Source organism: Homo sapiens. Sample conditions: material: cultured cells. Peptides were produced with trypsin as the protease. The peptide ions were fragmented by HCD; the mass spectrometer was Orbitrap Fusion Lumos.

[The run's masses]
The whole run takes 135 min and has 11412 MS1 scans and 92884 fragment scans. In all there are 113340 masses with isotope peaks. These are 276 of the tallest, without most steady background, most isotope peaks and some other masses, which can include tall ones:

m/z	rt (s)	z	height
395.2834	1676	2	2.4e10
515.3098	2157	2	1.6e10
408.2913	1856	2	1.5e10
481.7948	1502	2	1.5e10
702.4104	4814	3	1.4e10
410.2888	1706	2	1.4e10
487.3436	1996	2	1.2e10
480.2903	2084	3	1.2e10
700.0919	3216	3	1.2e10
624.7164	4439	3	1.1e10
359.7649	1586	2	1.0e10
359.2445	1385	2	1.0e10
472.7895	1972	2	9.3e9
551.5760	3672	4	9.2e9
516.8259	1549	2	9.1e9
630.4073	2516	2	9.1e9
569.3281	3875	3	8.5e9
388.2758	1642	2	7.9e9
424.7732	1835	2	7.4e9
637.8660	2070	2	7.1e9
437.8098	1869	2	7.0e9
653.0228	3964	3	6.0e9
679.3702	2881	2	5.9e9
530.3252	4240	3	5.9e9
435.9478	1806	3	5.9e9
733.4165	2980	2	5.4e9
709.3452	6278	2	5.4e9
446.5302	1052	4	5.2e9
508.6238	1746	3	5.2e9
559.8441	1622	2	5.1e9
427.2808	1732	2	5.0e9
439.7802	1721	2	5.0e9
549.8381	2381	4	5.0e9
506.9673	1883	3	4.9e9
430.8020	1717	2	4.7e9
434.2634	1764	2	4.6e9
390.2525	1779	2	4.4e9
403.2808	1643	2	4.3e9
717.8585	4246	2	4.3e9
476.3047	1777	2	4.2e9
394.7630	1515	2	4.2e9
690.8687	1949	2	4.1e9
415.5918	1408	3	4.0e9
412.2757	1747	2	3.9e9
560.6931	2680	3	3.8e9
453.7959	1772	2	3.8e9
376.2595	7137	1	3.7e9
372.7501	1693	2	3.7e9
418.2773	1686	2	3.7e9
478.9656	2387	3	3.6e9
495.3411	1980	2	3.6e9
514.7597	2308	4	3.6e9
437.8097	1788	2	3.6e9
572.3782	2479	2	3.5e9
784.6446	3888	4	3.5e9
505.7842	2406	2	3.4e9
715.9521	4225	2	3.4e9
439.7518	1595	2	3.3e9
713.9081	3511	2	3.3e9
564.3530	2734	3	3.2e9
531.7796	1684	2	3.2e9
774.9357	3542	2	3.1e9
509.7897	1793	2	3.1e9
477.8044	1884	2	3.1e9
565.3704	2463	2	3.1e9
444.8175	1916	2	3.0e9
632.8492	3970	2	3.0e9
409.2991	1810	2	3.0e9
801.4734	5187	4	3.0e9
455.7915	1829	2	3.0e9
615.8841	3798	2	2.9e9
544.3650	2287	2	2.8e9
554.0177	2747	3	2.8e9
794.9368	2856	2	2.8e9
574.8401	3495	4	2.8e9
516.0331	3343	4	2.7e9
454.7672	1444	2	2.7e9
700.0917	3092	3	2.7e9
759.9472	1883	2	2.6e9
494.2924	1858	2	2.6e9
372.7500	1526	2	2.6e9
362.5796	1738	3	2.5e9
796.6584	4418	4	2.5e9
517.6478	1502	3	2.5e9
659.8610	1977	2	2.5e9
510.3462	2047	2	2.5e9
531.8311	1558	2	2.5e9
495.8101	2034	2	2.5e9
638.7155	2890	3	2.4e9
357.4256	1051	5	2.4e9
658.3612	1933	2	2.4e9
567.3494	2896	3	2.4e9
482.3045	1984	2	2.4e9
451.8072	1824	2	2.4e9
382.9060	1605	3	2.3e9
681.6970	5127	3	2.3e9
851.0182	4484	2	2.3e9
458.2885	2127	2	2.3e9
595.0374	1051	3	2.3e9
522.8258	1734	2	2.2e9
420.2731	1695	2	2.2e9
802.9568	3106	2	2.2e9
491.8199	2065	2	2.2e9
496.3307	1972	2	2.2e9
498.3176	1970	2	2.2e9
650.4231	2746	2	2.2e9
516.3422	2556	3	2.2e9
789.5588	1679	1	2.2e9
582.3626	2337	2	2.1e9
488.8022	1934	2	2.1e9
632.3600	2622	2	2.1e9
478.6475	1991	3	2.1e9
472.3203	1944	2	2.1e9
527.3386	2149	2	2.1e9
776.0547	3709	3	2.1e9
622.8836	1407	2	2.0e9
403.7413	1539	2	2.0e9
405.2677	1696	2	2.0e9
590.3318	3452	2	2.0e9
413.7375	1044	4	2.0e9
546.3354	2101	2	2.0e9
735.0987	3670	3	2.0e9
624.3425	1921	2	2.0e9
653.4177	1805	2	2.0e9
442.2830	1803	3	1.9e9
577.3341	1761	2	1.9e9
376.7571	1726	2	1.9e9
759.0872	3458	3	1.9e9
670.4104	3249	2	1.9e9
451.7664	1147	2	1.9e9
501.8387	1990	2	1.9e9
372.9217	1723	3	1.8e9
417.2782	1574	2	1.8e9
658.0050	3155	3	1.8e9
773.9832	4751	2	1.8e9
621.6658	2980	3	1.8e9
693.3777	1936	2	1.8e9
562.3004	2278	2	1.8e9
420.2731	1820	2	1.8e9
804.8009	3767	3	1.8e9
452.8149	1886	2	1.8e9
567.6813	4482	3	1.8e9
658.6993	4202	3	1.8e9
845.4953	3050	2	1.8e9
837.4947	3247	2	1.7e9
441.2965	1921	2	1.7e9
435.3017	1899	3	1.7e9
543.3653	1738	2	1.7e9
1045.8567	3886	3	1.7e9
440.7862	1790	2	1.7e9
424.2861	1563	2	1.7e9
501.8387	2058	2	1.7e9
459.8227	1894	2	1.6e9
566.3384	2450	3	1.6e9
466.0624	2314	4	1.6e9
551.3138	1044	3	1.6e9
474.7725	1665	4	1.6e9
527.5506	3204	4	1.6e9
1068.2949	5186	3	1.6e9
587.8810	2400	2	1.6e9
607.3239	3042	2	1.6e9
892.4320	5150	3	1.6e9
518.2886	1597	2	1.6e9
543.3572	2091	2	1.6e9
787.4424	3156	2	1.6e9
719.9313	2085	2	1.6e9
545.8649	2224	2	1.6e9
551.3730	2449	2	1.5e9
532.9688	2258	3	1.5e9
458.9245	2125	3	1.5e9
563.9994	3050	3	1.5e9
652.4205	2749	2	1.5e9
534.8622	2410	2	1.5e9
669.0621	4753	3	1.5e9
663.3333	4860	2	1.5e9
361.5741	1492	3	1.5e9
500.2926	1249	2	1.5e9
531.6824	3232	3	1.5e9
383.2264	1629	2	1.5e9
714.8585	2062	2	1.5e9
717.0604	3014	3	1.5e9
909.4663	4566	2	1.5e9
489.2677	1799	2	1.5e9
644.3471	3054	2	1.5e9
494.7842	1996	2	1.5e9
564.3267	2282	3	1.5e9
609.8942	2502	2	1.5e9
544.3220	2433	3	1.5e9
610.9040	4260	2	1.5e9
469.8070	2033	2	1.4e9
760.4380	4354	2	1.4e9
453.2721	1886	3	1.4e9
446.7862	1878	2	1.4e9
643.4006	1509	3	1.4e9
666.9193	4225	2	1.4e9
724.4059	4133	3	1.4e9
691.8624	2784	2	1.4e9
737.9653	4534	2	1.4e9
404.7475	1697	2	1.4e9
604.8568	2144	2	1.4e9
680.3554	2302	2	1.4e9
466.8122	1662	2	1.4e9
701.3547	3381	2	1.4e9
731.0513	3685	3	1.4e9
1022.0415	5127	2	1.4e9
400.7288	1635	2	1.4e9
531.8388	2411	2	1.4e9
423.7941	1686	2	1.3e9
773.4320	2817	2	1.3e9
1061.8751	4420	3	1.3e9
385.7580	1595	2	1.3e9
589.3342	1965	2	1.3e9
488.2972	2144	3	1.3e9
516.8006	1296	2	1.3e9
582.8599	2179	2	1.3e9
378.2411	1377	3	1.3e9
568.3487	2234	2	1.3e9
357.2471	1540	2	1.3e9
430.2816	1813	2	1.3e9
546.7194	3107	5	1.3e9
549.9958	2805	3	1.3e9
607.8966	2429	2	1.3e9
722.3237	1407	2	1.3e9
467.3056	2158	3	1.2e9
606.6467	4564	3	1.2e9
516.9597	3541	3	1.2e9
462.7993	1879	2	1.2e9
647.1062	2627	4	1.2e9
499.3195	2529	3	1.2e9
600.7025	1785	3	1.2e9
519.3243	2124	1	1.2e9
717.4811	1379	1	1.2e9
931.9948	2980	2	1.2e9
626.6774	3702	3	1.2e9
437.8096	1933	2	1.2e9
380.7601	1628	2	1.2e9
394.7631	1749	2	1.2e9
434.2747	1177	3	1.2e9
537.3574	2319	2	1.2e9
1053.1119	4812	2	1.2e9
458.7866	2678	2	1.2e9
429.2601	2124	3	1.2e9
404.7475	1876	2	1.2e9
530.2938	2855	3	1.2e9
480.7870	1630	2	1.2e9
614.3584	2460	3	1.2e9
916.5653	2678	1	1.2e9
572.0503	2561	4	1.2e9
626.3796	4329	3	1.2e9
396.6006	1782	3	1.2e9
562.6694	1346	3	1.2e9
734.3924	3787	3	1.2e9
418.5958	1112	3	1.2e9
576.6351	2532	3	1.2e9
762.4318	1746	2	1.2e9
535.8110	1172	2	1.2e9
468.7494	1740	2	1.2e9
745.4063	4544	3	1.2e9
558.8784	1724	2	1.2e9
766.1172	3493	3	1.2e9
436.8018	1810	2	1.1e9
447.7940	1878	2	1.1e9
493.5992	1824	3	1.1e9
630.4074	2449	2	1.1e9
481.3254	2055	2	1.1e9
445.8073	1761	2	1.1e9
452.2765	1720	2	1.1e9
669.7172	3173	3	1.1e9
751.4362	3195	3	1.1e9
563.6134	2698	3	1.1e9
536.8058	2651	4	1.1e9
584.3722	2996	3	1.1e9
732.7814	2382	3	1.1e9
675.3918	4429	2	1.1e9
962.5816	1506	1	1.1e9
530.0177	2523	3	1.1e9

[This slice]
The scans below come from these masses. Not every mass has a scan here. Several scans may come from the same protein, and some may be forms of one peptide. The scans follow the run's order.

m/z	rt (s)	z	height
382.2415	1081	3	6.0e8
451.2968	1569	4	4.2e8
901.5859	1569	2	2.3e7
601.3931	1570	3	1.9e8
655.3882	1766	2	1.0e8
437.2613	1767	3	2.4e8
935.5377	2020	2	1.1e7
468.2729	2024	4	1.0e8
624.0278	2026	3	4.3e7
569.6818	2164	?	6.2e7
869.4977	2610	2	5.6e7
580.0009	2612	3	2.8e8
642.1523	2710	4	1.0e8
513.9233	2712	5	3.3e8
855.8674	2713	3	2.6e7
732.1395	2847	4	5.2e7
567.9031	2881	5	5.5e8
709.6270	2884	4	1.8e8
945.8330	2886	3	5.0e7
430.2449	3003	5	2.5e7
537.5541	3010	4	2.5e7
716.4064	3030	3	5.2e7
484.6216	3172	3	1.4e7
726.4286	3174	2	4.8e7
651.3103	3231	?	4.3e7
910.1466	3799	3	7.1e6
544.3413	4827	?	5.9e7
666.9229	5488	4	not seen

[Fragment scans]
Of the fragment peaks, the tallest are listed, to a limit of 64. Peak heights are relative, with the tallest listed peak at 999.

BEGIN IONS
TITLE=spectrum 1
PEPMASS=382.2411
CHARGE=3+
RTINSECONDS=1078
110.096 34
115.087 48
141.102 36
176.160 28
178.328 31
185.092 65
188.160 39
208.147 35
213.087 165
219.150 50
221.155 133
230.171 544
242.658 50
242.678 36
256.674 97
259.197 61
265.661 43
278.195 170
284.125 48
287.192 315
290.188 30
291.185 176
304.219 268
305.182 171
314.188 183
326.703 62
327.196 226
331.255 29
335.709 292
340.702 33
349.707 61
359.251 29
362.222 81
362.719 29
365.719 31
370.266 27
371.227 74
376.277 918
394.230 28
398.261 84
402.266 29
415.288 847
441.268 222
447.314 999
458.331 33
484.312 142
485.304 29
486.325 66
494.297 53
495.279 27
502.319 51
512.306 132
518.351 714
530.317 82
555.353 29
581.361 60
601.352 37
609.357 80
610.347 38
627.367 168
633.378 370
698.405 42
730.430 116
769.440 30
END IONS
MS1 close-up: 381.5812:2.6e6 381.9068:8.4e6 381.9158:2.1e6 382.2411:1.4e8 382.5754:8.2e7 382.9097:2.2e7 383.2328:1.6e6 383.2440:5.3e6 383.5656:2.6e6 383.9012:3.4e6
Proposed peptide: GK(+229.16)PDAAK(+229.16)
Estimated confidence: 95%
Fragment assignments:
y1: 376.277
y2: 447.314
y3: 518.351
y4: 633.378
y5: 730.430
y5(2+): 365.719
b2: 415.288
b2(2+): 208.147
b3(2+): 256.674
b4: 627.367
b4(2+): 314.188
b5: 698.405
b5(2+): 349.707
b6: 769.440
y1-17: 359.251
b2-17: 398.261
b4-18: 609.357
b4-17: 610.347
b4-18(2+): 305.182
b5-18(2+): 340.702
internal-PD-28: 185.092
internal-PD: 213.087
internal-PDA: 284.125
intact tag: 230.171

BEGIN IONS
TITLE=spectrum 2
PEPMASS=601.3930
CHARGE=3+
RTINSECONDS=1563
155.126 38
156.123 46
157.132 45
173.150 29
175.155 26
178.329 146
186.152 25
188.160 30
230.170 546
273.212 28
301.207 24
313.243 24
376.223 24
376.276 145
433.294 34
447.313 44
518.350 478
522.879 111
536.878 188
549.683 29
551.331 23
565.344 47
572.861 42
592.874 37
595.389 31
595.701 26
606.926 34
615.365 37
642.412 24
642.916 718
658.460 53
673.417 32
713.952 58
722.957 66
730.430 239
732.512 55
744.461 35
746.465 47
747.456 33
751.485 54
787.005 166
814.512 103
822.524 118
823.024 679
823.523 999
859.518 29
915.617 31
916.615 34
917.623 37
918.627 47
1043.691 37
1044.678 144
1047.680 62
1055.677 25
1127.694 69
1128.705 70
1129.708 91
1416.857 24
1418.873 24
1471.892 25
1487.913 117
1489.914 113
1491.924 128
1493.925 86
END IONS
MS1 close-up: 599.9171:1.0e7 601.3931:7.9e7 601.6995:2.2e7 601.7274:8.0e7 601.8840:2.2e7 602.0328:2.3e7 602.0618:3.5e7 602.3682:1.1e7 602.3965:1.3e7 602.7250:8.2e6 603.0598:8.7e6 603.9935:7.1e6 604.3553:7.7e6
Relative to scan 1, this peptide measures about 657.46 Da heavier. The peaks in common include that scan's y1, y2, y3 and y5. Shifted by that mass, divided by the ion's charge: that scan's b2(2+) to 536.878 (b4(2+) here), b4(2+) to 642.916 (b6(2+) here).
Proposed peptide: (+229.16)-AK(+229.16)GK(+229.16)PDAAK(+229.16)
Estimated confidence: 99%
Fragment assignments:
y1: 376.276
y2: 447.313
y3: 518.350
y5: 730.430
y7(2+): 572.861
y8(2+): 751.485
b1: 301.207
b2: 658.460
b4(2+): 536.878
b6(2+): 642.916
b8(2+): 713.952
y4-18: 615.365
a1: 273.212
prec-18(3+): 595.389
intact tag: 230.170

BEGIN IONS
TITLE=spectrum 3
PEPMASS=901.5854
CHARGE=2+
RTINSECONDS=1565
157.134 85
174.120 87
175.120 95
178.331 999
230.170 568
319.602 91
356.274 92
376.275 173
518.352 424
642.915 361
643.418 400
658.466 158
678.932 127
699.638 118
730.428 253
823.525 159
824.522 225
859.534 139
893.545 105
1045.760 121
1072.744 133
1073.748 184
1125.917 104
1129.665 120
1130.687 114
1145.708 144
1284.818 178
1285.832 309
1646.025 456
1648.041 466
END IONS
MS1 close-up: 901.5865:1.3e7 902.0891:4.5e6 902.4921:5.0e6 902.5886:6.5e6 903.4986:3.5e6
The same neutral mass as scan 2, in a different charge state and at about the same time. Shared peaks include scan 2's b2, b6(2+), y1, y3 and y5.
Proposed peptide: (+229.16)-AK(+229.16)GK(+229.16)PDAAK(+229.16)
Estimated confidence: 95%
Fragment assignments:
y1: 376.275
y3: 518.352
y5: 730.428
b2: 658.466
b4: 1072.744
b6: 1284.818
b6(2+): 642.915
intact tag: 230.170
b6(2+) isotope: 643.418

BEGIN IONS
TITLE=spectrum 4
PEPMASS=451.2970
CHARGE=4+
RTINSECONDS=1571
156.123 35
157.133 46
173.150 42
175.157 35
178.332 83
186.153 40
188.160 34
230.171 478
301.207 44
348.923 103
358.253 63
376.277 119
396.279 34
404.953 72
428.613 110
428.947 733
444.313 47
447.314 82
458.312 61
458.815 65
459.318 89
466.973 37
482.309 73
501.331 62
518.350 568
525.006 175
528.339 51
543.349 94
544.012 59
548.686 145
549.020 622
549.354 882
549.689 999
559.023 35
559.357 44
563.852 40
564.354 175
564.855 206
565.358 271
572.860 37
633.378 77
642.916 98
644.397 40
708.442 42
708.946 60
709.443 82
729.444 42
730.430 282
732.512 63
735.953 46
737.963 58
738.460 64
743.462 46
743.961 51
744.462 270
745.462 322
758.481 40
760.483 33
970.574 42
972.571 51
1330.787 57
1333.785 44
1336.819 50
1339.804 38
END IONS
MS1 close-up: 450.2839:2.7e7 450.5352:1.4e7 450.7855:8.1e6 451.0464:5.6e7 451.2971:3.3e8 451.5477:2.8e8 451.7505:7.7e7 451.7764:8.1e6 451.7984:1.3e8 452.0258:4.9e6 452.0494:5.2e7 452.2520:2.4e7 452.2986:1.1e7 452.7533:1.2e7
Same neutral mass as scan 2, in a different charge state and at about the same time. Recurring here: that scan's b1, b6(2+), y1, y2, y3, y5 and y7(2+).
Proposed peptide: (+229.16)-AK(+229.16)GK(+229.16)PDAAK(+229.16)
Estimated confidence: 99%
Fragment assignments:
y1: 376.277
y2: 447.314
y3: 518.350
y4: 633.378
y5: 730.430
y7(2+): 572.860
y8(3+): 501.331
b1: 301.207
b6(2+): 642.916
b6(3+): 428.947
y7-18(2+): 563.852
intact tag: 230.171

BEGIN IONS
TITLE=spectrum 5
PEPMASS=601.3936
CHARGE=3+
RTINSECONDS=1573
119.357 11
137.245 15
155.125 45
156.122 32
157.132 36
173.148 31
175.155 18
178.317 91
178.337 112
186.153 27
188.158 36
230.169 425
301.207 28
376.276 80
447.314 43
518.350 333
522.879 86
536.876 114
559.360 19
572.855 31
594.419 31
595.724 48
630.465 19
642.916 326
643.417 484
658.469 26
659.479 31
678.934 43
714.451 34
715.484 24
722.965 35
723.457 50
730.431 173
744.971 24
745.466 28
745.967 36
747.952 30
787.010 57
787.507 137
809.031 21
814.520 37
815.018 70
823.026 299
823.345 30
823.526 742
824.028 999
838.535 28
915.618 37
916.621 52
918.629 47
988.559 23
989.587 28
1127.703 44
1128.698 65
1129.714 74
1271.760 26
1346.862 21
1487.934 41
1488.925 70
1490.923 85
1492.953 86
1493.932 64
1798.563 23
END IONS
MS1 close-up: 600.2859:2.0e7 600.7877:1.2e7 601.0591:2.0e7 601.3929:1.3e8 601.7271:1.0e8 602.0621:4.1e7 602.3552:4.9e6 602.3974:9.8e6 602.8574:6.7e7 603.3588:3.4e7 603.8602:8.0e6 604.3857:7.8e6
Same neutral mass as scan 4, in a different charge state and at about the same time. The peaks in common include scan 4's b1, b6(2+), y1, y2, y3, y5 and y7(2+).
Proposed peptide: (+229.16)-AK(+229.16)GK(+229.16)PDAAK(+229.16)
Estimated confidence: 99%
Fragment assignments:
y1: 376.276
y2: 447.314
y3: 518.350
y5: 730.431
y7(2+): 572.855
b1: 301.207
b2: 658.469
b3: 715.484
b4(2+): 536.876
b6(2+): 642.916
a2: 630.465
prec-17(3+): 595.724
intact tag: 230.169
b6(2+) isotope: 643.417

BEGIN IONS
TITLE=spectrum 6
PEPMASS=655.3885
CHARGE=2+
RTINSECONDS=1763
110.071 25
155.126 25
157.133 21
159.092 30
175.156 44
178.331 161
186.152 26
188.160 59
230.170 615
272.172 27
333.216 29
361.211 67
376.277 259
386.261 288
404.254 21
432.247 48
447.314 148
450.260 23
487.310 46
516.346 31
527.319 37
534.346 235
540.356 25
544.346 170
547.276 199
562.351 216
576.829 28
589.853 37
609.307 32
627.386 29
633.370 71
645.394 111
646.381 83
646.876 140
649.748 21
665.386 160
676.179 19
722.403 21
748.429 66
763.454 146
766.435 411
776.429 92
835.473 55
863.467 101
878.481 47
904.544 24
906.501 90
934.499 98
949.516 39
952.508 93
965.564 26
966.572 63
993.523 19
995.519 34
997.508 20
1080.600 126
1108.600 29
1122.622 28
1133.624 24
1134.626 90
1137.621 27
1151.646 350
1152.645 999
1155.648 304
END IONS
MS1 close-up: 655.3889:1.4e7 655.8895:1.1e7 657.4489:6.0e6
Proposed peptide: WK(+229.16)TMSAK(+229.16)
Estimated confidence: 99%
Fragment assignments:
y1: 376.277
y2: 447.314
y3: 534.346
y4: 665.386
y5: 766.435
y6(2+): 562.351
b2: 544.346
b3: 645.394
b4: 776.429
b5: 863.467
b6: 934.499
y5-18: 748.429
b2-17: 527.319
b3-18: 627.386
a2: 516.346
a5: 835.473
prec-18(2+): 646.381
prec-17(2+): 646.876
imm W: 159.092
intact tag: 230.170

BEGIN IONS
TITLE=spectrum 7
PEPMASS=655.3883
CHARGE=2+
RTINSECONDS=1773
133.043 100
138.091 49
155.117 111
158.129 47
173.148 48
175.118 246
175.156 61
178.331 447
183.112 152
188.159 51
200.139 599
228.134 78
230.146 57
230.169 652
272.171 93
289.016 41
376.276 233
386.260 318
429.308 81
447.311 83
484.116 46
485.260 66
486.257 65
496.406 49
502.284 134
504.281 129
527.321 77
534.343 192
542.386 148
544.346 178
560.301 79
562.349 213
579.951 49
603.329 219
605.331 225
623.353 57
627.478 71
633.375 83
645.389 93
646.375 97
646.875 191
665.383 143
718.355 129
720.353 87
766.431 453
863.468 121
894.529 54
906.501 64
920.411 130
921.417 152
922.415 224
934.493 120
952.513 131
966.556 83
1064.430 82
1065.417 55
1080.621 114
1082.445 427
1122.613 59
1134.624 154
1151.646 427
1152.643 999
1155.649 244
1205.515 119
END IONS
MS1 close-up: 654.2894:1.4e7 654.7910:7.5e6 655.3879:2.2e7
Same precursor as scan 6 and at about the same time. The peaks in common include scan 6's b5, b6, y1, y2, y3, y4, y5 and y6(2+).
Proposed peptide: WK(+229.16)TMSAK(+229.16)
Estimated confidence: 99%
Fragment assignments:
y1: 376.276
y2: 447.311
y3: 534.343
y4: 665.383
y5: 766.431
y6(2+): 562.349
b2: 544.346
b3: 645.389
b5: 863.468
b6: 934.493
b2-17: 527.321
a6: 906.501
prec-18(2+): 646.375
prec-17(2+): 646.875
intact tag: 230.169

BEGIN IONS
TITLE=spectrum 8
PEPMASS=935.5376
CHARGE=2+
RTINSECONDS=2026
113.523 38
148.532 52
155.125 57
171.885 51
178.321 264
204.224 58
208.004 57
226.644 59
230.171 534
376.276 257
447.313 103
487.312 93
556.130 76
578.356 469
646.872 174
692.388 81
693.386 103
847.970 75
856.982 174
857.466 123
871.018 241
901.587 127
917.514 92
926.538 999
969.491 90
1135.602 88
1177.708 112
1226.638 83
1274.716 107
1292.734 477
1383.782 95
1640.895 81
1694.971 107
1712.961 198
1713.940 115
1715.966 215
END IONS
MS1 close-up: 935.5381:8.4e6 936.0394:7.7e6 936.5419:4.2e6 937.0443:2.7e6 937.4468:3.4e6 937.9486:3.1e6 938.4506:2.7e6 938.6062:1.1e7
Proposed peptide: EK(+229.16)GK(+229.16)FEDMAK(+229.16)
Estimated confidence: 99%
Fragment assignments:
y1: 376.276
y2: 447.313
y3: 578.356
y4: 693.386
y6: 969.491
y8: 1383.782
y8(2+): 692.388
y9(2+): 871.018
b2: 487.312
b4: 901.587
b6: 1177.708
b7: 1292.734
b7(2+): 646.872
b7-18: 1274.716
prec-18(2+): 926.538
intact tag: 230.171

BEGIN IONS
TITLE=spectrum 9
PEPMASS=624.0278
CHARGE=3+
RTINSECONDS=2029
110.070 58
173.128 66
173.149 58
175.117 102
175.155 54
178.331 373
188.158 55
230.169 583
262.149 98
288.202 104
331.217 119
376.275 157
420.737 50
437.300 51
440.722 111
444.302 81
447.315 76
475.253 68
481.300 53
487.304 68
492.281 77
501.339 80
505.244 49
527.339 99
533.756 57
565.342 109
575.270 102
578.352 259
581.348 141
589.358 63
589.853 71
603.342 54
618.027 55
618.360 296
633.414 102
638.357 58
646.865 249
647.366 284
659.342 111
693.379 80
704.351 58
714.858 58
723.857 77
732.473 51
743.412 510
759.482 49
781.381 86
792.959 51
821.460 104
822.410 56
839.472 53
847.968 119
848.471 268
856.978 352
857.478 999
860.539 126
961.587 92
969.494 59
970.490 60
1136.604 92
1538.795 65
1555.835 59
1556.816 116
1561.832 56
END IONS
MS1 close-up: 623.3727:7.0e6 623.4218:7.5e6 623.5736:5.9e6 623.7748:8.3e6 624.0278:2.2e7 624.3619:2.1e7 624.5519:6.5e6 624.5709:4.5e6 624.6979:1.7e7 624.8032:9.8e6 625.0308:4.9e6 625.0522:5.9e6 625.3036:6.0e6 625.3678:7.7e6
Same neutral mass as scan 8, in a different charge state and at about the same time. The peaks in common include that scan's b2, b7(2+), y1, y2, y3, y4 and y6.
Proposed peptide: EK(+229.16)GK(+229.16)FEDMAK(+229.16)
Estimated confidence: 99%
Fragment assignments:
y1: 376.275
y2: 447.315
y3: 578.352
y4: 693.379
y5: 822.410
y6: 969.494
b2: 487.304
b6(2+): 589.358
b7(2+): 646.865
b7-17(2+): 638.357
prec-18(3+): 618.027
prec-17(3+): 618.360
intact tag: 230.169
b7(2+) isotope: 647.366
y6 isotope: 970.490

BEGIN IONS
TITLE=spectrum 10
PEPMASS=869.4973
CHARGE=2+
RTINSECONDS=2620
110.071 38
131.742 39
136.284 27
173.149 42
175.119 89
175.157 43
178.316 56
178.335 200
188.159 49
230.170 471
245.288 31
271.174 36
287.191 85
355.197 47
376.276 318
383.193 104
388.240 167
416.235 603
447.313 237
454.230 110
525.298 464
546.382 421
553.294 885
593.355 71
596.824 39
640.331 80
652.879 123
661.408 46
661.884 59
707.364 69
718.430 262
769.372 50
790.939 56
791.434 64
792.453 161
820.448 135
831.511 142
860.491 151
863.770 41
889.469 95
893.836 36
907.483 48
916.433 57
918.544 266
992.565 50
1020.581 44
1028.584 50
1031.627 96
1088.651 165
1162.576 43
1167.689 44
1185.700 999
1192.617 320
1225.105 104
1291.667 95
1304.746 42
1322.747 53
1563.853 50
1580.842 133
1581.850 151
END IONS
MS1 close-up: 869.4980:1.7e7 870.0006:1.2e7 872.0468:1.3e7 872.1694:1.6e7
Proposed peptide: (+229.16)-GEHPGLSIGDVAK(+229.16)
Estimated confidence: 99%
Fragment assignments:
y1: 376.276
y2: 447.313
y3: 546.382
y4: 661.408
y5: 718.430
y6: 831.511
y7: 918.544
y8: 1031.627
y9: 1088.651
y10: 1185.700
y10(2+): 593.355
y11(2+): 661.884
b1: 287.191
b2: 416.235
b3: 553.294
b5: 707.364
b6: 820.448
b7: 907.483
b10: 1192.617
y10-18: 1167.689
y11-18: 1304.746
y11-18(2+): 652.879
b7-18: 889.469
a2: 388.240
a3: 525.298
a6: 792.453
prec-18(2+): 860.491
internal-PGLS: 355.197
imm H: 110.071
intact tag: 230.170

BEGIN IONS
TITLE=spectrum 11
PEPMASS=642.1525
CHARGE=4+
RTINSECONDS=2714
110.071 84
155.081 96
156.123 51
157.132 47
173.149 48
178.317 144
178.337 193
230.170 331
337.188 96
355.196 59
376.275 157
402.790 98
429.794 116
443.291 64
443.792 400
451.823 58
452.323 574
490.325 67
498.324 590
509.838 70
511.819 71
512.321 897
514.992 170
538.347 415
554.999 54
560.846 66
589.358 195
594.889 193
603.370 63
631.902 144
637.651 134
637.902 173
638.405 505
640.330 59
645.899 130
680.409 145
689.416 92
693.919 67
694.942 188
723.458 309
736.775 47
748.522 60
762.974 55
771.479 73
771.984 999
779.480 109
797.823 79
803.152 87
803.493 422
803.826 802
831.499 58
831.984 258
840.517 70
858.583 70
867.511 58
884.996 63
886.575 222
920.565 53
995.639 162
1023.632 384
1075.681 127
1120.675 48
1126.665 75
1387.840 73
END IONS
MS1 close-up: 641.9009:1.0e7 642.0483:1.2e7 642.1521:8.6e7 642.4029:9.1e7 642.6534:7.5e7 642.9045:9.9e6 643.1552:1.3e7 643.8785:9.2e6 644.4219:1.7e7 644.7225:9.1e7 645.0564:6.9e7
Proposed peptide: (+229.16)-IK(+229.16)GEHPGLSIGDVAK(+229.16)K(+229.16)
Estimated confidence: 99%
Fragment assignments:
y1: 376.275
y3(2+): 402.790
y4(2+): 452.323
y5(2+): 509.838
y6: 1075.681
y6(2+): 538.347
y7(2+): 594.889
y8(2+): 638.405
y9(2+): 694.942
y10(2+): 723.458
y11(2+): 771.984
y11(3+): 514.992
y12(2+): 840.517
b4: 886.575
b4(2+): 443.792
b5: 1023.632
b5(2+): 512.321
b6(2+): 560.846
b7(2+): 589.358
b8(2+): 645.899
b9(2+): 689.416
b12(2+): 831.984
y11-18(2+): 762.974
b9-18(2+): 680.409
a4: 858.583
a5: 995.639
prec-18(4+): 637.651
prec-17(4+): 637.902
internal-PG: 155.081
internal-PGLS: 355.196
imm H: 110.071
intact tag: 230.170

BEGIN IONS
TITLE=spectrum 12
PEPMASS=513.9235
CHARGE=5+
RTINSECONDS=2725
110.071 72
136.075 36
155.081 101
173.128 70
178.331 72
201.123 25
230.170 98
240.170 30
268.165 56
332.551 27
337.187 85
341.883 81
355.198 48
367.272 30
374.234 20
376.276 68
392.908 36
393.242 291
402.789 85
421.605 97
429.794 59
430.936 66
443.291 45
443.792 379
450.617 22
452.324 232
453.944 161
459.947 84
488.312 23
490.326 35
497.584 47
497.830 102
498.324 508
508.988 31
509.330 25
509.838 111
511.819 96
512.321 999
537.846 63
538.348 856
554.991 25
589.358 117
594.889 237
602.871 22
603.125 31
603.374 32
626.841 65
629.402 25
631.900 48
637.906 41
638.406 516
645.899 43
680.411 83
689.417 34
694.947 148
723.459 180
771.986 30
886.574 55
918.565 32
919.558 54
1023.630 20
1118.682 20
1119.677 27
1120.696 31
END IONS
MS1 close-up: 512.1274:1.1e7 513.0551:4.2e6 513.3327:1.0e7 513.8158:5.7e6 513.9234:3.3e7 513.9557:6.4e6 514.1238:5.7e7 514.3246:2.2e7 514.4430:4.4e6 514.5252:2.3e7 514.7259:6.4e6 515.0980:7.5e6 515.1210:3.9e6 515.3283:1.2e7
The same neutral mass as scan 11, at another charge and at about the same time. Recurring here: that scan's y4(2+), y5(2+), y6(2+), y7(2+), y8(2+), y9(2+), y10(2+) and y11(2+).
Proposed peptide: (+229.16)-IK(+229.16)GEHPGLSIGDVAK(+229.16)K(+229.16)
Estimated confidence: 99%
Fragment assignments:
y1: 376.276
y2(2+): 367.272
y3(2+): 402.789
y4(2+): 452.324
y5(2+): 509.838
y6(2+): 538.348
y7(2+): 594.889
y8(2+): 638.406
y9(2+): 694.947
y10(2+): 723.459
y11(2+): 771.986
b4: 886.574
b4(2+): 443.792
b5: 1023.630
b5(2+): 512.321
b5(3+): 341.883
b6: 1120.696
b6(3+): 374.234
b7(2+): 589.358
b7(3+): 393.242
b8(2+): 645.899
b8(3+): 430.936
b9(2+): 689.417
b9(3+): 459.947
b12(3+): 554.991
y8-18(2+): 629.402
b9-18(2+): 680.411
internal-PG: 155.081
internal-LS-28: 173.128
internal-LS: 201.123
internal-PGL: 268.165
internal-PGLS: 355.198
imm H: 110.071
intact tag: 230.170

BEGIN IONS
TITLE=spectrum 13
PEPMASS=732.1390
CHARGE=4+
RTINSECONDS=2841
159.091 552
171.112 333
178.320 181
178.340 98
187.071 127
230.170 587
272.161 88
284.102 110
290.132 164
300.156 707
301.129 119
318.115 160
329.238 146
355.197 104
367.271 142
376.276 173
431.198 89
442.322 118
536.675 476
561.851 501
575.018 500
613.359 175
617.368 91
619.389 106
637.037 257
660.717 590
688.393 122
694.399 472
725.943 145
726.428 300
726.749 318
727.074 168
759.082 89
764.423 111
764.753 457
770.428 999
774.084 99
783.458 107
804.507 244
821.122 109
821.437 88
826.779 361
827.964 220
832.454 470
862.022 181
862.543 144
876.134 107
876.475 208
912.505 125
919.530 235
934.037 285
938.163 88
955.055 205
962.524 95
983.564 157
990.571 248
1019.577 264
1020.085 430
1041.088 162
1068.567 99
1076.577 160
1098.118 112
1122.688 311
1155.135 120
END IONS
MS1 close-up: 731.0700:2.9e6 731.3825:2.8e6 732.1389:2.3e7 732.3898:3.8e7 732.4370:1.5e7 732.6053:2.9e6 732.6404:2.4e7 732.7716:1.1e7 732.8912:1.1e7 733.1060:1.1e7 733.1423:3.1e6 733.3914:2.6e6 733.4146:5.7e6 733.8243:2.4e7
Proposed peptide: LGEMWNNTAADDK(+229.16)QPYEK(+229.16)K(+229.16)
Estimated confidence: 99%
Fragment assignments:
y1: 376.276
y2(2+): 367.271
y5: 1122.688
y5(2+): 561.851
y7(2+): 804.507
y7(3+): 536.675
y8(2+): 862.022
y8(3+): 575.018
y9(2+): 919.530
y9(3+): 613.359
y10(2+): 955.055
y10(3+): 637.037
y11(2+): 990.571
y11(3+): 660.717
y12(2+): 1041.088
y12(3+): 694.399
y13(2+): 1098.118
y14(2+): 1155.135
y14(3+): 770.428
y15(3+): 832.454
y16(3+): 876.134
y18(3+): 938.163
b2: 171.112
b3: 300.156
b4: 431.198
y6-17(2+): 617.368
a3: 272.161
internal-GE: 187.071
internal-WN: 301.129
internal-GEM: 318.115
imm W: 159.091
intact tag: 230.170
y16(3+) isotope: 876.475

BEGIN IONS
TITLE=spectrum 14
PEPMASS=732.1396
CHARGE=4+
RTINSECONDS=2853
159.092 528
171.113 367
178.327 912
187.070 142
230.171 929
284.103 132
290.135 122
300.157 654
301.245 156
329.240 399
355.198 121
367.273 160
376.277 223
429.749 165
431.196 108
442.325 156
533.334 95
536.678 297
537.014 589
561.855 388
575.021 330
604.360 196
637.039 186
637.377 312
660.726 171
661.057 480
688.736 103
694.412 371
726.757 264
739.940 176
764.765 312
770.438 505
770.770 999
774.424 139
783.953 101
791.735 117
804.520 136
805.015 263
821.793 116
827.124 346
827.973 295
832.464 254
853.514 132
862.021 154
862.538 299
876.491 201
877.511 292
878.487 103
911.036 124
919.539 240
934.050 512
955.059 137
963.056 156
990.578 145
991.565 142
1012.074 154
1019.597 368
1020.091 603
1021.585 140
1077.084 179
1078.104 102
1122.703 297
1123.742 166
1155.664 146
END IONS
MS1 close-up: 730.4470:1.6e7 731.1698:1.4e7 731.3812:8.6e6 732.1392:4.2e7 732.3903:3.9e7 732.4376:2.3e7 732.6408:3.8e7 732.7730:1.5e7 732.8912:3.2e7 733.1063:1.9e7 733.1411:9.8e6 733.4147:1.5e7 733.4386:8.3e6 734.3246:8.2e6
The same precursor as scan 13 and at about the same time. The peaks in common include that scan's y9(2+), y10(2+), y10(3+), y11(2+), y11(3+), y12(3+), y14(3+) and y15(3+).
Proposed peptide: LGEMWNNTAADDK(+229.16)QPYEK(+229.16)K(+229.16)
Estimated confidence: 99%
Fragment assignments:
y1: 376.277
y2(2+): 367.273
y5: 1122.703
y5(2+): 561.855
y7(2+): 804.520
y7(3+): 536.678
y8(2+): 862.021
y8(3+): 575.021
y9(2+): 919.539
y10(2+): 955.059
y10(3+): 637.039
y11(2+): 990.578
y11(3+): 660.726
y12(3+): 694.412
y14(3+): 770.438
y15(3+): 832.464
b2: 171.113
b3: 300.157
b4: 431.196
y8-17(2+): 853.514
y9-17(2+): 911.036
imm W: 159.092
intact tag: 230.171
y10(3+) isotope: 637.377
y14(3+) isotope: 770.770
y7(2+) isotope: 805.015

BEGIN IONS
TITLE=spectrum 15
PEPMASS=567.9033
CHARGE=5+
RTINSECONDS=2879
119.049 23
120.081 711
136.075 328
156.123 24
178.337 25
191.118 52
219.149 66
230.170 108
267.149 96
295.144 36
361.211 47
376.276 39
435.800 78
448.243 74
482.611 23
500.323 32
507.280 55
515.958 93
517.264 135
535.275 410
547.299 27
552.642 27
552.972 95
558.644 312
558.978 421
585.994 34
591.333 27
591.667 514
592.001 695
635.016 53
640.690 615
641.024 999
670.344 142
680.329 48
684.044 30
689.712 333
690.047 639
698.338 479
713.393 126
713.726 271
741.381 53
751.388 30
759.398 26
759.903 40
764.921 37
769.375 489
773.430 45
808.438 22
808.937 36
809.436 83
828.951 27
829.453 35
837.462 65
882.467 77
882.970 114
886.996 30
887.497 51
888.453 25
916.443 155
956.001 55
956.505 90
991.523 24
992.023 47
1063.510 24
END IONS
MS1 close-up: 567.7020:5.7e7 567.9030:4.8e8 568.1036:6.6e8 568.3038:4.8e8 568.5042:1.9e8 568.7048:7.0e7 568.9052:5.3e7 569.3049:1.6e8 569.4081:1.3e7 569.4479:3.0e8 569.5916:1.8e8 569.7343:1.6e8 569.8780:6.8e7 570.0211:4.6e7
Proposed peptide: (+229.16)-MSSYAFFVQTC(+57.02)REEHK(+229.16)K(+229.16)
Estimated confidence: 99%
Fragment assignments:
y1: 376.276
y3(2+): 435.800
y4(2+): 500.323
y8(2+): 773.430
y8(3+): 515.958
y9(2+): 837.462
y9(3+): 558.644
y10(2+): 886.996
y10(3+): 591.667
y11(3+): 640.690
y12(3+): 689.712
y13(3+): 713.393
b1: 361.211
b2: 448.243
b3: 535.275
b4: 698.338
b5: 769.375
b6: 916.443
b7: 1063.510
y8-17(2+): 764.921
y9-17(2+): 828.951
b3-18: 517.264
b4-18: 680.329
a3: 507.280
a4: 670.344
a5: 741.381
a6: 888.453
internal-FF-28: 267.149
internal-FF: 295.144
imm F: 120.081
imm Y: 136.075
intact tag: 230.170
y9(3+) isotope: 558.978
y10(3+) isotope: 592.001
y11(3+) isotope: 641.024
y12(3+) isotope: 690.047
y13(3+) isotope: 713.726
y9-17(2+) isotope: 829.453
y10(2+) isotope: 887.497

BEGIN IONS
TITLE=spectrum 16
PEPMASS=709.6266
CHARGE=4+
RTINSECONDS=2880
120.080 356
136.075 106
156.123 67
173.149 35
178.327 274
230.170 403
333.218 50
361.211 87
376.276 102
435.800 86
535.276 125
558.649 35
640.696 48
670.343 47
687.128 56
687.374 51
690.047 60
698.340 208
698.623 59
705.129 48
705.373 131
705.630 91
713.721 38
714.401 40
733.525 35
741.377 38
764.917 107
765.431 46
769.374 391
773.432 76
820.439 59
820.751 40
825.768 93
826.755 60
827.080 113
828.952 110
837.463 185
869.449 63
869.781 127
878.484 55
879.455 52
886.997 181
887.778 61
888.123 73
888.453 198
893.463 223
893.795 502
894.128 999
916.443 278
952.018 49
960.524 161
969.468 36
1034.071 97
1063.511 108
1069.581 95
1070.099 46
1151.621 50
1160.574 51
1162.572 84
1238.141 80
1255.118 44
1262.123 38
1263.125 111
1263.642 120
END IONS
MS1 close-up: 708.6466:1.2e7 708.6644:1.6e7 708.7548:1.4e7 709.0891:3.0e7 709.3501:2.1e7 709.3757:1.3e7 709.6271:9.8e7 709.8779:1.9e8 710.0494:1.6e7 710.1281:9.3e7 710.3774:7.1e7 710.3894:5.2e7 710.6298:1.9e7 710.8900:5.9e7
The same neutral mass as scan 15, in a different charge state and at about the same time. The peaks in common include scan 15's b7, y1, y3(2+), y8(2+), y9(2+), y9(3+), y10(2+) and y11(3+).
Proposed peptide: (+229.16)-MSSYAFFVQTC(+57.02)REEHK(+229.16)K(+229.16)
Estimated confidence: 95%
Fragment assignments:
y1: 376.276
y2: 733.525
y3(2+): 435.800
y8(2+): 773.432
y9(2+): 837.463
y9(3+): 558.649
y10(2+): 886.997
y11(2+): 960.524
y11(3+): 640.696
y12(2+): 1034.071
y13(2+): 1069.581
y16(2+): 1238.141
y16(3+): 825.768
b1: 361.211
b3: 535.276
b4: 698.340
b5: 769.374
b6: 916.443
b7: 1063.511
b8: 1162.572
b16(3+): 820.751
y7-17(2+): 714.401
y8-17(2+): 764.917
y9-17(2+): 828.952
y10-17(2+): 878.484
y11-17(2+): 952.018
a1: 333.218
a4: 670.343
a5: 741.377
a6: 888.453
prec-18(4+): 705.129
prec-17(4+): 705.373
imm F: 120.080
imm Y: 136.075
intact tag: 230.170
prec-17(4+) isotope: 705.630

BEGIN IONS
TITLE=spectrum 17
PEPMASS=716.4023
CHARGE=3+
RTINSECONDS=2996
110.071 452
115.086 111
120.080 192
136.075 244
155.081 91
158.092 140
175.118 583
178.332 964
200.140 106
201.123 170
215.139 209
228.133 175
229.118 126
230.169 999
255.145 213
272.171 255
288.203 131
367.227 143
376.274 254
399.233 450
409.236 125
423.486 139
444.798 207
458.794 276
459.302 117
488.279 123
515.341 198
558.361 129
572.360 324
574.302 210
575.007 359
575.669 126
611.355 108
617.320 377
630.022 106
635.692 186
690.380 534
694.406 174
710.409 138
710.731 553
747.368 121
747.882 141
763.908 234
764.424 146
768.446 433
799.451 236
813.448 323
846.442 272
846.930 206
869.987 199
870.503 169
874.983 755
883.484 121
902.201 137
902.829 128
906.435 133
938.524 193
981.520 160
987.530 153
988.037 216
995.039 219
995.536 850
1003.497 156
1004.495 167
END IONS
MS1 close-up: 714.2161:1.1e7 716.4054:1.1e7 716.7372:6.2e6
Proposed peptide: LERPYTFK(+229.16)DFVLHPR
Estimated confidence: 99%
Fragment assignments:
y1: 175.118
y2: 272.171
y3: 409.236
y6: 768.446
y7: 883.484
y9(2+): 694.406
y12(2+): 874.983
y13(3+): 635.692
b3: 399.233
b9(2+): 690.380
b10(2+): 763.908
b11(2+): 813.448
b12(2+): 869.987
b13(2+): 938.524
y1-17: 158.092
y2-17: 255.145
a2: 215.139
prec-18(3+): 710.409
prec-17(3+): 710.731
internal-PYTFK(+229.16)D: 981.520
imm H: 110.071
imm F: 120.080
imm Y: 136.075
intact tag: 230.169

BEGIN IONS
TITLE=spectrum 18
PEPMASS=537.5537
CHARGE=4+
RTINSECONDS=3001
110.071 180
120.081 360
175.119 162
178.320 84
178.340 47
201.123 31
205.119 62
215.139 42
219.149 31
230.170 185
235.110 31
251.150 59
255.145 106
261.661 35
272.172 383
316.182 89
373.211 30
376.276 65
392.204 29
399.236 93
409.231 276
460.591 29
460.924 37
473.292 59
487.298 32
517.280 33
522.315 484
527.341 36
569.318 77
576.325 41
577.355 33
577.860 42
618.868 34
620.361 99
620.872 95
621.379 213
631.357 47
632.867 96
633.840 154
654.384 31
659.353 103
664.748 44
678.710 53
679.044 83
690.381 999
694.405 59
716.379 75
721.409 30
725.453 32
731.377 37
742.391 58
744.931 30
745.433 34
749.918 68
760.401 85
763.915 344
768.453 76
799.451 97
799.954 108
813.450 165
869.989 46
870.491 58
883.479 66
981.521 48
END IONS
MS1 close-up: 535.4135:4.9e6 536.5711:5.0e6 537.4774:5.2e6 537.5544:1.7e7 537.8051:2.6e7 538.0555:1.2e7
Same neutral mass as scan 17, at another charge and at about the same time. The peaks in common include that scan's b11(2+), b12(2+), y1, y2, y3, y6, y7 and y9(2+).
Proposed peptide: LERPYTFK(+229.16)DFVLHPR
Estimated confidence: 99%
Fragment assignments:
y1: 175.119
y2: 272.172
y3: 409.231
y3(2+): 205.119
y4: 522.315
y4(2+): 261.661
y5: 621.379
y6: 768.453
y7: 883.479
y8(2+): 620.872
y9(2+): 694.405
y10(2+): 744.931
y14(3+): 678.710
b3: 399.236
b5: 659.353
b6: 760.401
b8(2+): 632.867
b9(2+): 690.381
b9(3+): 460.591
b10(2+): 763.915
b11(2+): 813.450
b12(2+): 869.989
y2-17: 255.145
y3-17: 392.204
b6-18: 742.391
a2: 215.139
a5: 631.357
internal-LH: 251.150
internal-K(+229.16)D: 473.292
internal-FK(+229.16)D: 620.361
internal-TFK(+229.16)D: 721.409
internal-PYTFK(+229.16)D: 981.521
imm H: 110.071
imm F: 120.081
intact tag: 230.170
b9(3+) isotope: 460.924
y14(3+) isotope: 679.044
y10(2+) isotope: 745.433
b12(2+) isotope: 870.491

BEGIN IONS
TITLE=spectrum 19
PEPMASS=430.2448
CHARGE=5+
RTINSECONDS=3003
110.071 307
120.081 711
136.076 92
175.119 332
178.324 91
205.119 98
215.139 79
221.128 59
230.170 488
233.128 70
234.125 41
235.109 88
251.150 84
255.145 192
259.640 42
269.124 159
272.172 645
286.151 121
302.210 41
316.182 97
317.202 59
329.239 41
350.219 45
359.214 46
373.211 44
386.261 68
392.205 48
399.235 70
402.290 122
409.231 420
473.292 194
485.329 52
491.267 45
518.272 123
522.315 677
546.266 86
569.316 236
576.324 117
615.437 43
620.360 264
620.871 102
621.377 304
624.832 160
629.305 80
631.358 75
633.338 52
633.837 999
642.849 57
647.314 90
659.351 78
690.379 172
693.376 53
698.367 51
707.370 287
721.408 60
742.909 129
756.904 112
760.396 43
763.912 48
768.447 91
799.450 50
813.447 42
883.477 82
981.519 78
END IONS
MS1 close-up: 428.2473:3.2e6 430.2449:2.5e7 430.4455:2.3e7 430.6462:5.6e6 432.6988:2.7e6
The same neutral mass as scan 18, in a different charge state and at about the same time. Shared peaks include scan 18's y2, y3, y3(2+), y4, y5, y6, y7 and y8(2+).
Proposed peptide: LERPYTFK(+229.16)DFVLHPR
Estimated confidence: 99%
Fragment assignments:
y1: 175.119
y2: 272.172
y3: 409.231
y3(2+): 205.119
y4: 522.315
y5: 621.377
y6: 768.447
y7: 883.477
y8(2+): 620.871
b3: 399.235
b5: 659.351
b6: 760.396
b9(2+): 690.379
b10(2+): 763.912
b11(2+): 813.447
y2-17: 255.145
y3-17: 392.205
a2: 215.139
a5: 631.358
internal-LH: 251.150
internal-ER: 286.151
internal-VLH: 350.219
internal-K(+229.16)D: 473.292
internal-RPYT: 518.272
internal-ERPY: 546.266
internal-FK(+229.16)D: 620.360
internal-TFK(+229.16)D: 721.408
internal-PYTFK(+229.16)D: 981.519
imm H: 110.071
imm F: 120.081
imm Y: 136.076
intact tag: 230.170

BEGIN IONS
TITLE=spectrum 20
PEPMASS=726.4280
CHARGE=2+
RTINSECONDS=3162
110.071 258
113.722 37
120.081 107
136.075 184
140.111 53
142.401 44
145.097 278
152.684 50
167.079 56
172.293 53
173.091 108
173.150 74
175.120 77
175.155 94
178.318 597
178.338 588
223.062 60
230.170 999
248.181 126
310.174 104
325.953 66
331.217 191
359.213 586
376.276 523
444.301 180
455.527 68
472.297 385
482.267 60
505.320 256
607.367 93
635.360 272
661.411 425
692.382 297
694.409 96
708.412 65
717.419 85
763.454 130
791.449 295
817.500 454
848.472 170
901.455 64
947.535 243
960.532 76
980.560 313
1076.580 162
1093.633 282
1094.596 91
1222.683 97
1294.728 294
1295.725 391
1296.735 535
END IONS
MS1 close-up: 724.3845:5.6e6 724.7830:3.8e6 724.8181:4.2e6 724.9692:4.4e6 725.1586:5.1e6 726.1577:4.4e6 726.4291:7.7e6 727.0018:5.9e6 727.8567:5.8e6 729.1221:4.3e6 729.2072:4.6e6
Proposed peptide: (+229.16)-ELYGVGVEK(+229.16)
Estimated confidence: 99%
Fragment assignments:
y1: 376.276
y2: 505.320
y4: 661.411
y6: 817.500
y7: 980.560
y8: 1093.633
b1: 359.213
b2: 472.297
b3: 635.360
b4: 692.382
b5: 791.449
b6: 848.472
b7: 947.535
b8: 1076.580
y7-17(2+): 482.267
a1: 331.217
a2: 444.301
a3: 607.367
a5: 763.454
prec-18(2+): 717.419
imm Y: 136.075
intact tag: 230.170

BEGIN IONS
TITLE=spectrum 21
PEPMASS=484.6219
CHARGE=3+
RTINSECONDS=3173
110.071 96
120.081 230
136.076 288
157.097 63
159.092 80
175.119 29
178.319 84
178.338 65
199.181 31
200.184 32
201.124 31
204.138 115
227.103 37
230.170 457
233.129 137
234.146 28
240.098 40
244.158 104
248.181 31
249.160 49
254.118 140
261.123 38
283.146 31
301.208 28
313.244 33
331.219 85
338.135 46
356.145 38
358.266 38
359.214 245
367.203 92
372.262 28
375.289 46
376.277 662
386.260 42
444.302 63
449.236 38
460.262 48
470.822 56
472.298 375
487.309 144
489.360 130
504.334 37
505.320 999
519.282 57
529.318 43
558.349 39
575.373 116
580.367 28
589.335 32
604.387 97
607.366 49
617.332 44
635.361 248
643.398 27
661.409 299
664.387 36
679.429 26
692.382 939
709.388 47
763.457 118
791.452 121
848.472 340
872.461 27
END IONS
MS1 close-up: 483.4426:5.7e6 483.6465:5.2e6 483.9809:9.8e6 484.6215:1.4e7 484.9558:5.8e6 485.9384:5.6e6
The same neutral mass as scan 20, at another charge and at about the same time. Shared peaks include scan 20's b2, b3, b4, b5, b6, y1, y2 and y4.
Proposed peptide: (+229.16)-ELYGVGVEK(+229.16)
Estimated confidence: 99%
Fragment assignments:
y1: 376.277
y2: 505.320
y3: 604.387
y4: 661.409
b1: 359.214
b2: 472.298
b3: 635.361
b4: 692.382
b5: 791.452
b6: 848.472
y1-18: 358.266
y2-18: 487.309
y2-18(2+): 244.158
y4-18: 643.398
a1: 331.219
a2: 444.302
a3: 607.366
a4: 664.387
a5: 763.457
internal-GV: 157.097
imm Y: 136.076
intact tag: 230.170

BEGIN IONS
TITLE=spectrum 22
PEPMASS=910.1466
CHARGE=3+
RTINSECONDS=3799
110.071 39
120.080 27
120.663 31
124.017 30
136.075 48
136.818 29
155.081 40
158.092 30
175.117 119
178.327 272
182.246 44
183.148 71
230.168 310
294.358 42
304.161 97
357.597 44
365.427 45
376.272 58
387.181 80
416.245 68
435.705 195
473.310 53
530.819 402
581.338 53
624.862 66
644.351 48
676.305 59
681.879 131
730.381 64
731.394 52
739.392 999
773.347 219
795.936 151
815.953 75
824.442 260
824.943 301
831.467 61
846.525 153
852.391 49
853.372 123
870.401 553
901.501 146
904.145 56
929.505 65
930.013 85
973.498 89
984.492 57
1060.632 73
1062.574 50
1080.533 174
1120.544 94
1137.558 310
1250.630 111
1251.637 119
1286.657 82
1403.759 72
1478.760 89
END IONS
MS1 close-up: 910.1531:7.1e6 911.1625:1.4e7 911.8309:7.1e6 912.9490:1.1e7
Proposed peptide: (+229.16)-GK(+229.16)TSLDTSNDLGPLPPGWEER with an M+1 precursor
Estimated confidence: 99%
Fragment assignments:
y1: 175.117
y2: 304.161
y5: 676.305
y6: 773.347
y6(2+): 387.181
y7: 870.401
y7(2+): 435.705
y9: 1080.533
y10: 1137.558
y11: 1250.630
b5(2+): 473.310
b6: 1060.632
b6(2+): 530.819
b7(2+): 581.338
b8(2+): 624.862
b9(2+): 681.879
b10(2+): 739.392
b11(2+): 795.936
b12(2+): 824.442
b14(2+): 929.505
y1-17: 158.092
y7-18: 852.391
y7-17: 853.372
y10-17: 1120.544
b10-18(2+): 730.381
prec-17(3+): 904.145
internal-GP: 155.081
intact tag: 230.168
b12(2+) isotope: 824.943
b14(2+) isotope: 930.013
y11 isotope: 1251.637

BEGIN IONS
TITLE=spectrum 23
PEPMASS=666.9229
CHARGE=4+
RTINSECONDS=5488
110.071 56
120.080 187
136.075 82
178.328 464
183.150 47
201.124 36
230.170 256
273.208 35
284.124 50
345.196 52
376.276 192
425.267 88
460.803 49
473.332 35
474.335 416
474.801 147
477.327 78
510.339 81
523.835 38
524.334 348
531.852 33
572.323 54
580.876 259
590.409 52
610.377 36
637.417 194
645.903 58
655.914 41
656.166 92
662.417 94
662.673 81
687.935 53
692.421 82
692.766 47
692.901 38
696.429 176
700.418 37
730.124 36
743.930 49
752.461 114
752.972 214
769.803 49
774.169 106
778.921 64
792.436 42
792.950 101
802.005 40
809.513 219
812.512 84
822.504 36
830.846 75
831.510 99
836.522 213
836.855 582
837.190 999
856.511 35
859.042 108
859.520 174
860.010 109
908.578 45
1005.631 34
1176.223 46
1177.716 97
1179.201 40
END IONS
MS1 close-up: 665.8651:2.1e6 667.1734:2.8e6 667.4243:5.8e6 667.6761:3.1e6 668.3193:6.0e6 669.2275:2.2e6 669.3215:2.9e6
Proposed peptide: (+229.16)-DFK(+229.16)VVLLTEVDK(+229.16)LTK(+229.16)
Estimated confidence: 99%
Fragment assignments:
y1: 376.276
y2: 477.327
y3: 590.409
y4(2+): 474.335
y5(2+): 531.852
y7(2+): 645.903
y8(2+): 696.429
y9(2+): 752.972
y10(2+): 809.513
y11(2+): 859.042
y12(2+): 908.578
y14(3+): 774.169
b1: 345.196
b3(2+): 425.267
b4(2+): 474.801
b5(2+): 524.334
b6(2+): 580.876
b7(2+): 637.417
b8(2+): 687.935
b9(2+): 752.461
b10(2+): 802.005
b11(2+): 859.520
b12(3+): 692.421
b13(3+): 730.124
b3-18: 831.510
prec-18(4+): 662.417
prec-17(4+): 662.673
imm F: 120.080
intact tag: 230.170

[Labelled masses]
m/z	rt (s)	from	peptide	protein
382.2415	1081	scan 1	GK(+229.16)PDAAK(+229.16)	HMGB1
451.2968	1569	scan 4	(+229.16)-AK(+229.16)GK(+229.16)PDAAK(+229.16)	HMGB1
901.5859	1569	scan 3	(+229.16)-AK(+229.16)GK(+229.16)PDAAK(+229.16)	HMGB1
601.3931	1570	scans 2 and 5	(+229.16)-AK(+229.16)GK(+229.16)PDAAK(+229.16)	HMGB1
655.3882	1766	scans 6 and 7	WK(+229.16)TMSAK(+229.16)	HMGB1 (or a close relative)
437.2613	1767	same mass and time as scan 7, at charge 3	WK(+229.16)TMSAK(+229.16)	HMGB1 (or a close relative)
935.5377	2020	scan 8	EK(+229.16)GK(+229.16)FEDMAK(+229.16)	HMGB1 (or a close relative)
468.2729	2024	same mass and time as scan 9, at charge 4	EK(+229.16)GK(+229.16)FEDMAK(+229.16)	HMGB1 (or a close relative)
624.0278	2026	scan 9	EK(+229.16)GK(+229.16)FEDMAK(+229.16)	HMGB1 (or a close relative)
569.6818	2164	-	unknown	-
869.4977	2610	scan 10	(+229.16)-GEHPGLSIGDVAK(+229.16)	HMGB1 (or a close relative)
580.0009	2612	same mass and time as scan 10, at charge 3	(+229.16)-GEHPGLSIGDVAK(+229.16)	HMGB1 (or a close relative)
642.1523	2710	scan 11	(+229.16)-IK(+229.16)GEHPGLSIGDVAK(+229.16)K(+229.16)	HMGB1 (or a close relative)
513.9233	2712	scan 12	(+229.16)-IK(+229.16)GEHPGLSIGDVAK(+229.16)K(+229.16)	HMGB1 (or a close relative)
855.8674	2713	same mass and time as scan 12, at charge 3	(+229.16)-IK(+229.16)GEHPGLSIGDVAK(+229.16)K(+229.16)	HMGB1 (or a close relative)
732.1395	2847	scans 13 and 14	LGEMWNNTAADDK(+229.16)QPYEK(+229.16)K(+229.16)	HMGB1
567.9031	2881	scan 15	(+229.16)-MSSYAFFVQTC(+57.02)REEHK(+229.16)K(+229.16)	HMGB1 (or a close relative)
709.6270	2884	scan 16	(+229.16)-MSSYAFFVQTC(+57.02)REEHK(+229.16)K(+229.16)	HMGB1 (or a close relative)
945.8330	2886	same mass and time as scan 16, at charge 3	(+229.16)-MSSYAFFVQTC(+57.02)REEHK(+229.16)K(+229.16)	HMGB1 (or a close relative)
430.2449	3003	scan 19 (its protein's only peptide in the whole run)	LERPYTFK(+229.16)DFVLHPR	NEDD4 (rests on one peptide)
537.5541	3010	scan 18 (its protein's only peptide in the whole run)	LERPYTFK(+229.16)DFVLHPR	NEDD4 (rests on one peptide)
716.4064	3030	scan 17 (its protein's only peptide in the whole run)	LERPYTFK(+229.16)DFVLHPR	NEDD4 (rests on one peptide)
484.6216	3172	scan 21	(+229.16)-ELYGVGVEK(+229.16)	RFC3
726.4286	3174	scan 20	(+229.16)-ELYGVGVEK(+229.16)	RFC3
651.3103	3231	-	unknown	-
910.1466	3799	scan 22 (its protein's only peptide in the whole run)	(+229.16)-GK(+229.16)TSLDTSNDLGPLPPGWEER with an M+1 precursor	NEDD4 (rests on one peptide)
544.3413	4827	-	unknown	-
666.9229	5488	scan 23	(+229.16)-DFK(+229.16)VVLLTEVDK(+229.16)LTK(+229.16)	RFC3

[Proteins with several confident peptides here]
- Scans 1, 2, 3, 4, 5, 6, 7, 8, 9, 10, 11, 12, 13, 14, 15 and 16: 8 peptides of High mobility group protein B1 (HMGB1, P09429). These scans cover residues 13-29, 49-65, 113-147 and 164-172 of its 215 residues. 5 of the peptides could also come from a close relative.
- Scans 17, 18, 19 and 22: 2 peptides of E3 ubiquitin-protein ligase NEDD4 (NEDD4, P46934). These scans cover residues 539-553 and 881-901 of its 1319 residues.
- Scans 20, 21 and 23: 2 peptides of Replication factor C subunit 3 (RFC3, P40938). These scans cover residues 58-66 and 128-142 of its 356 residues.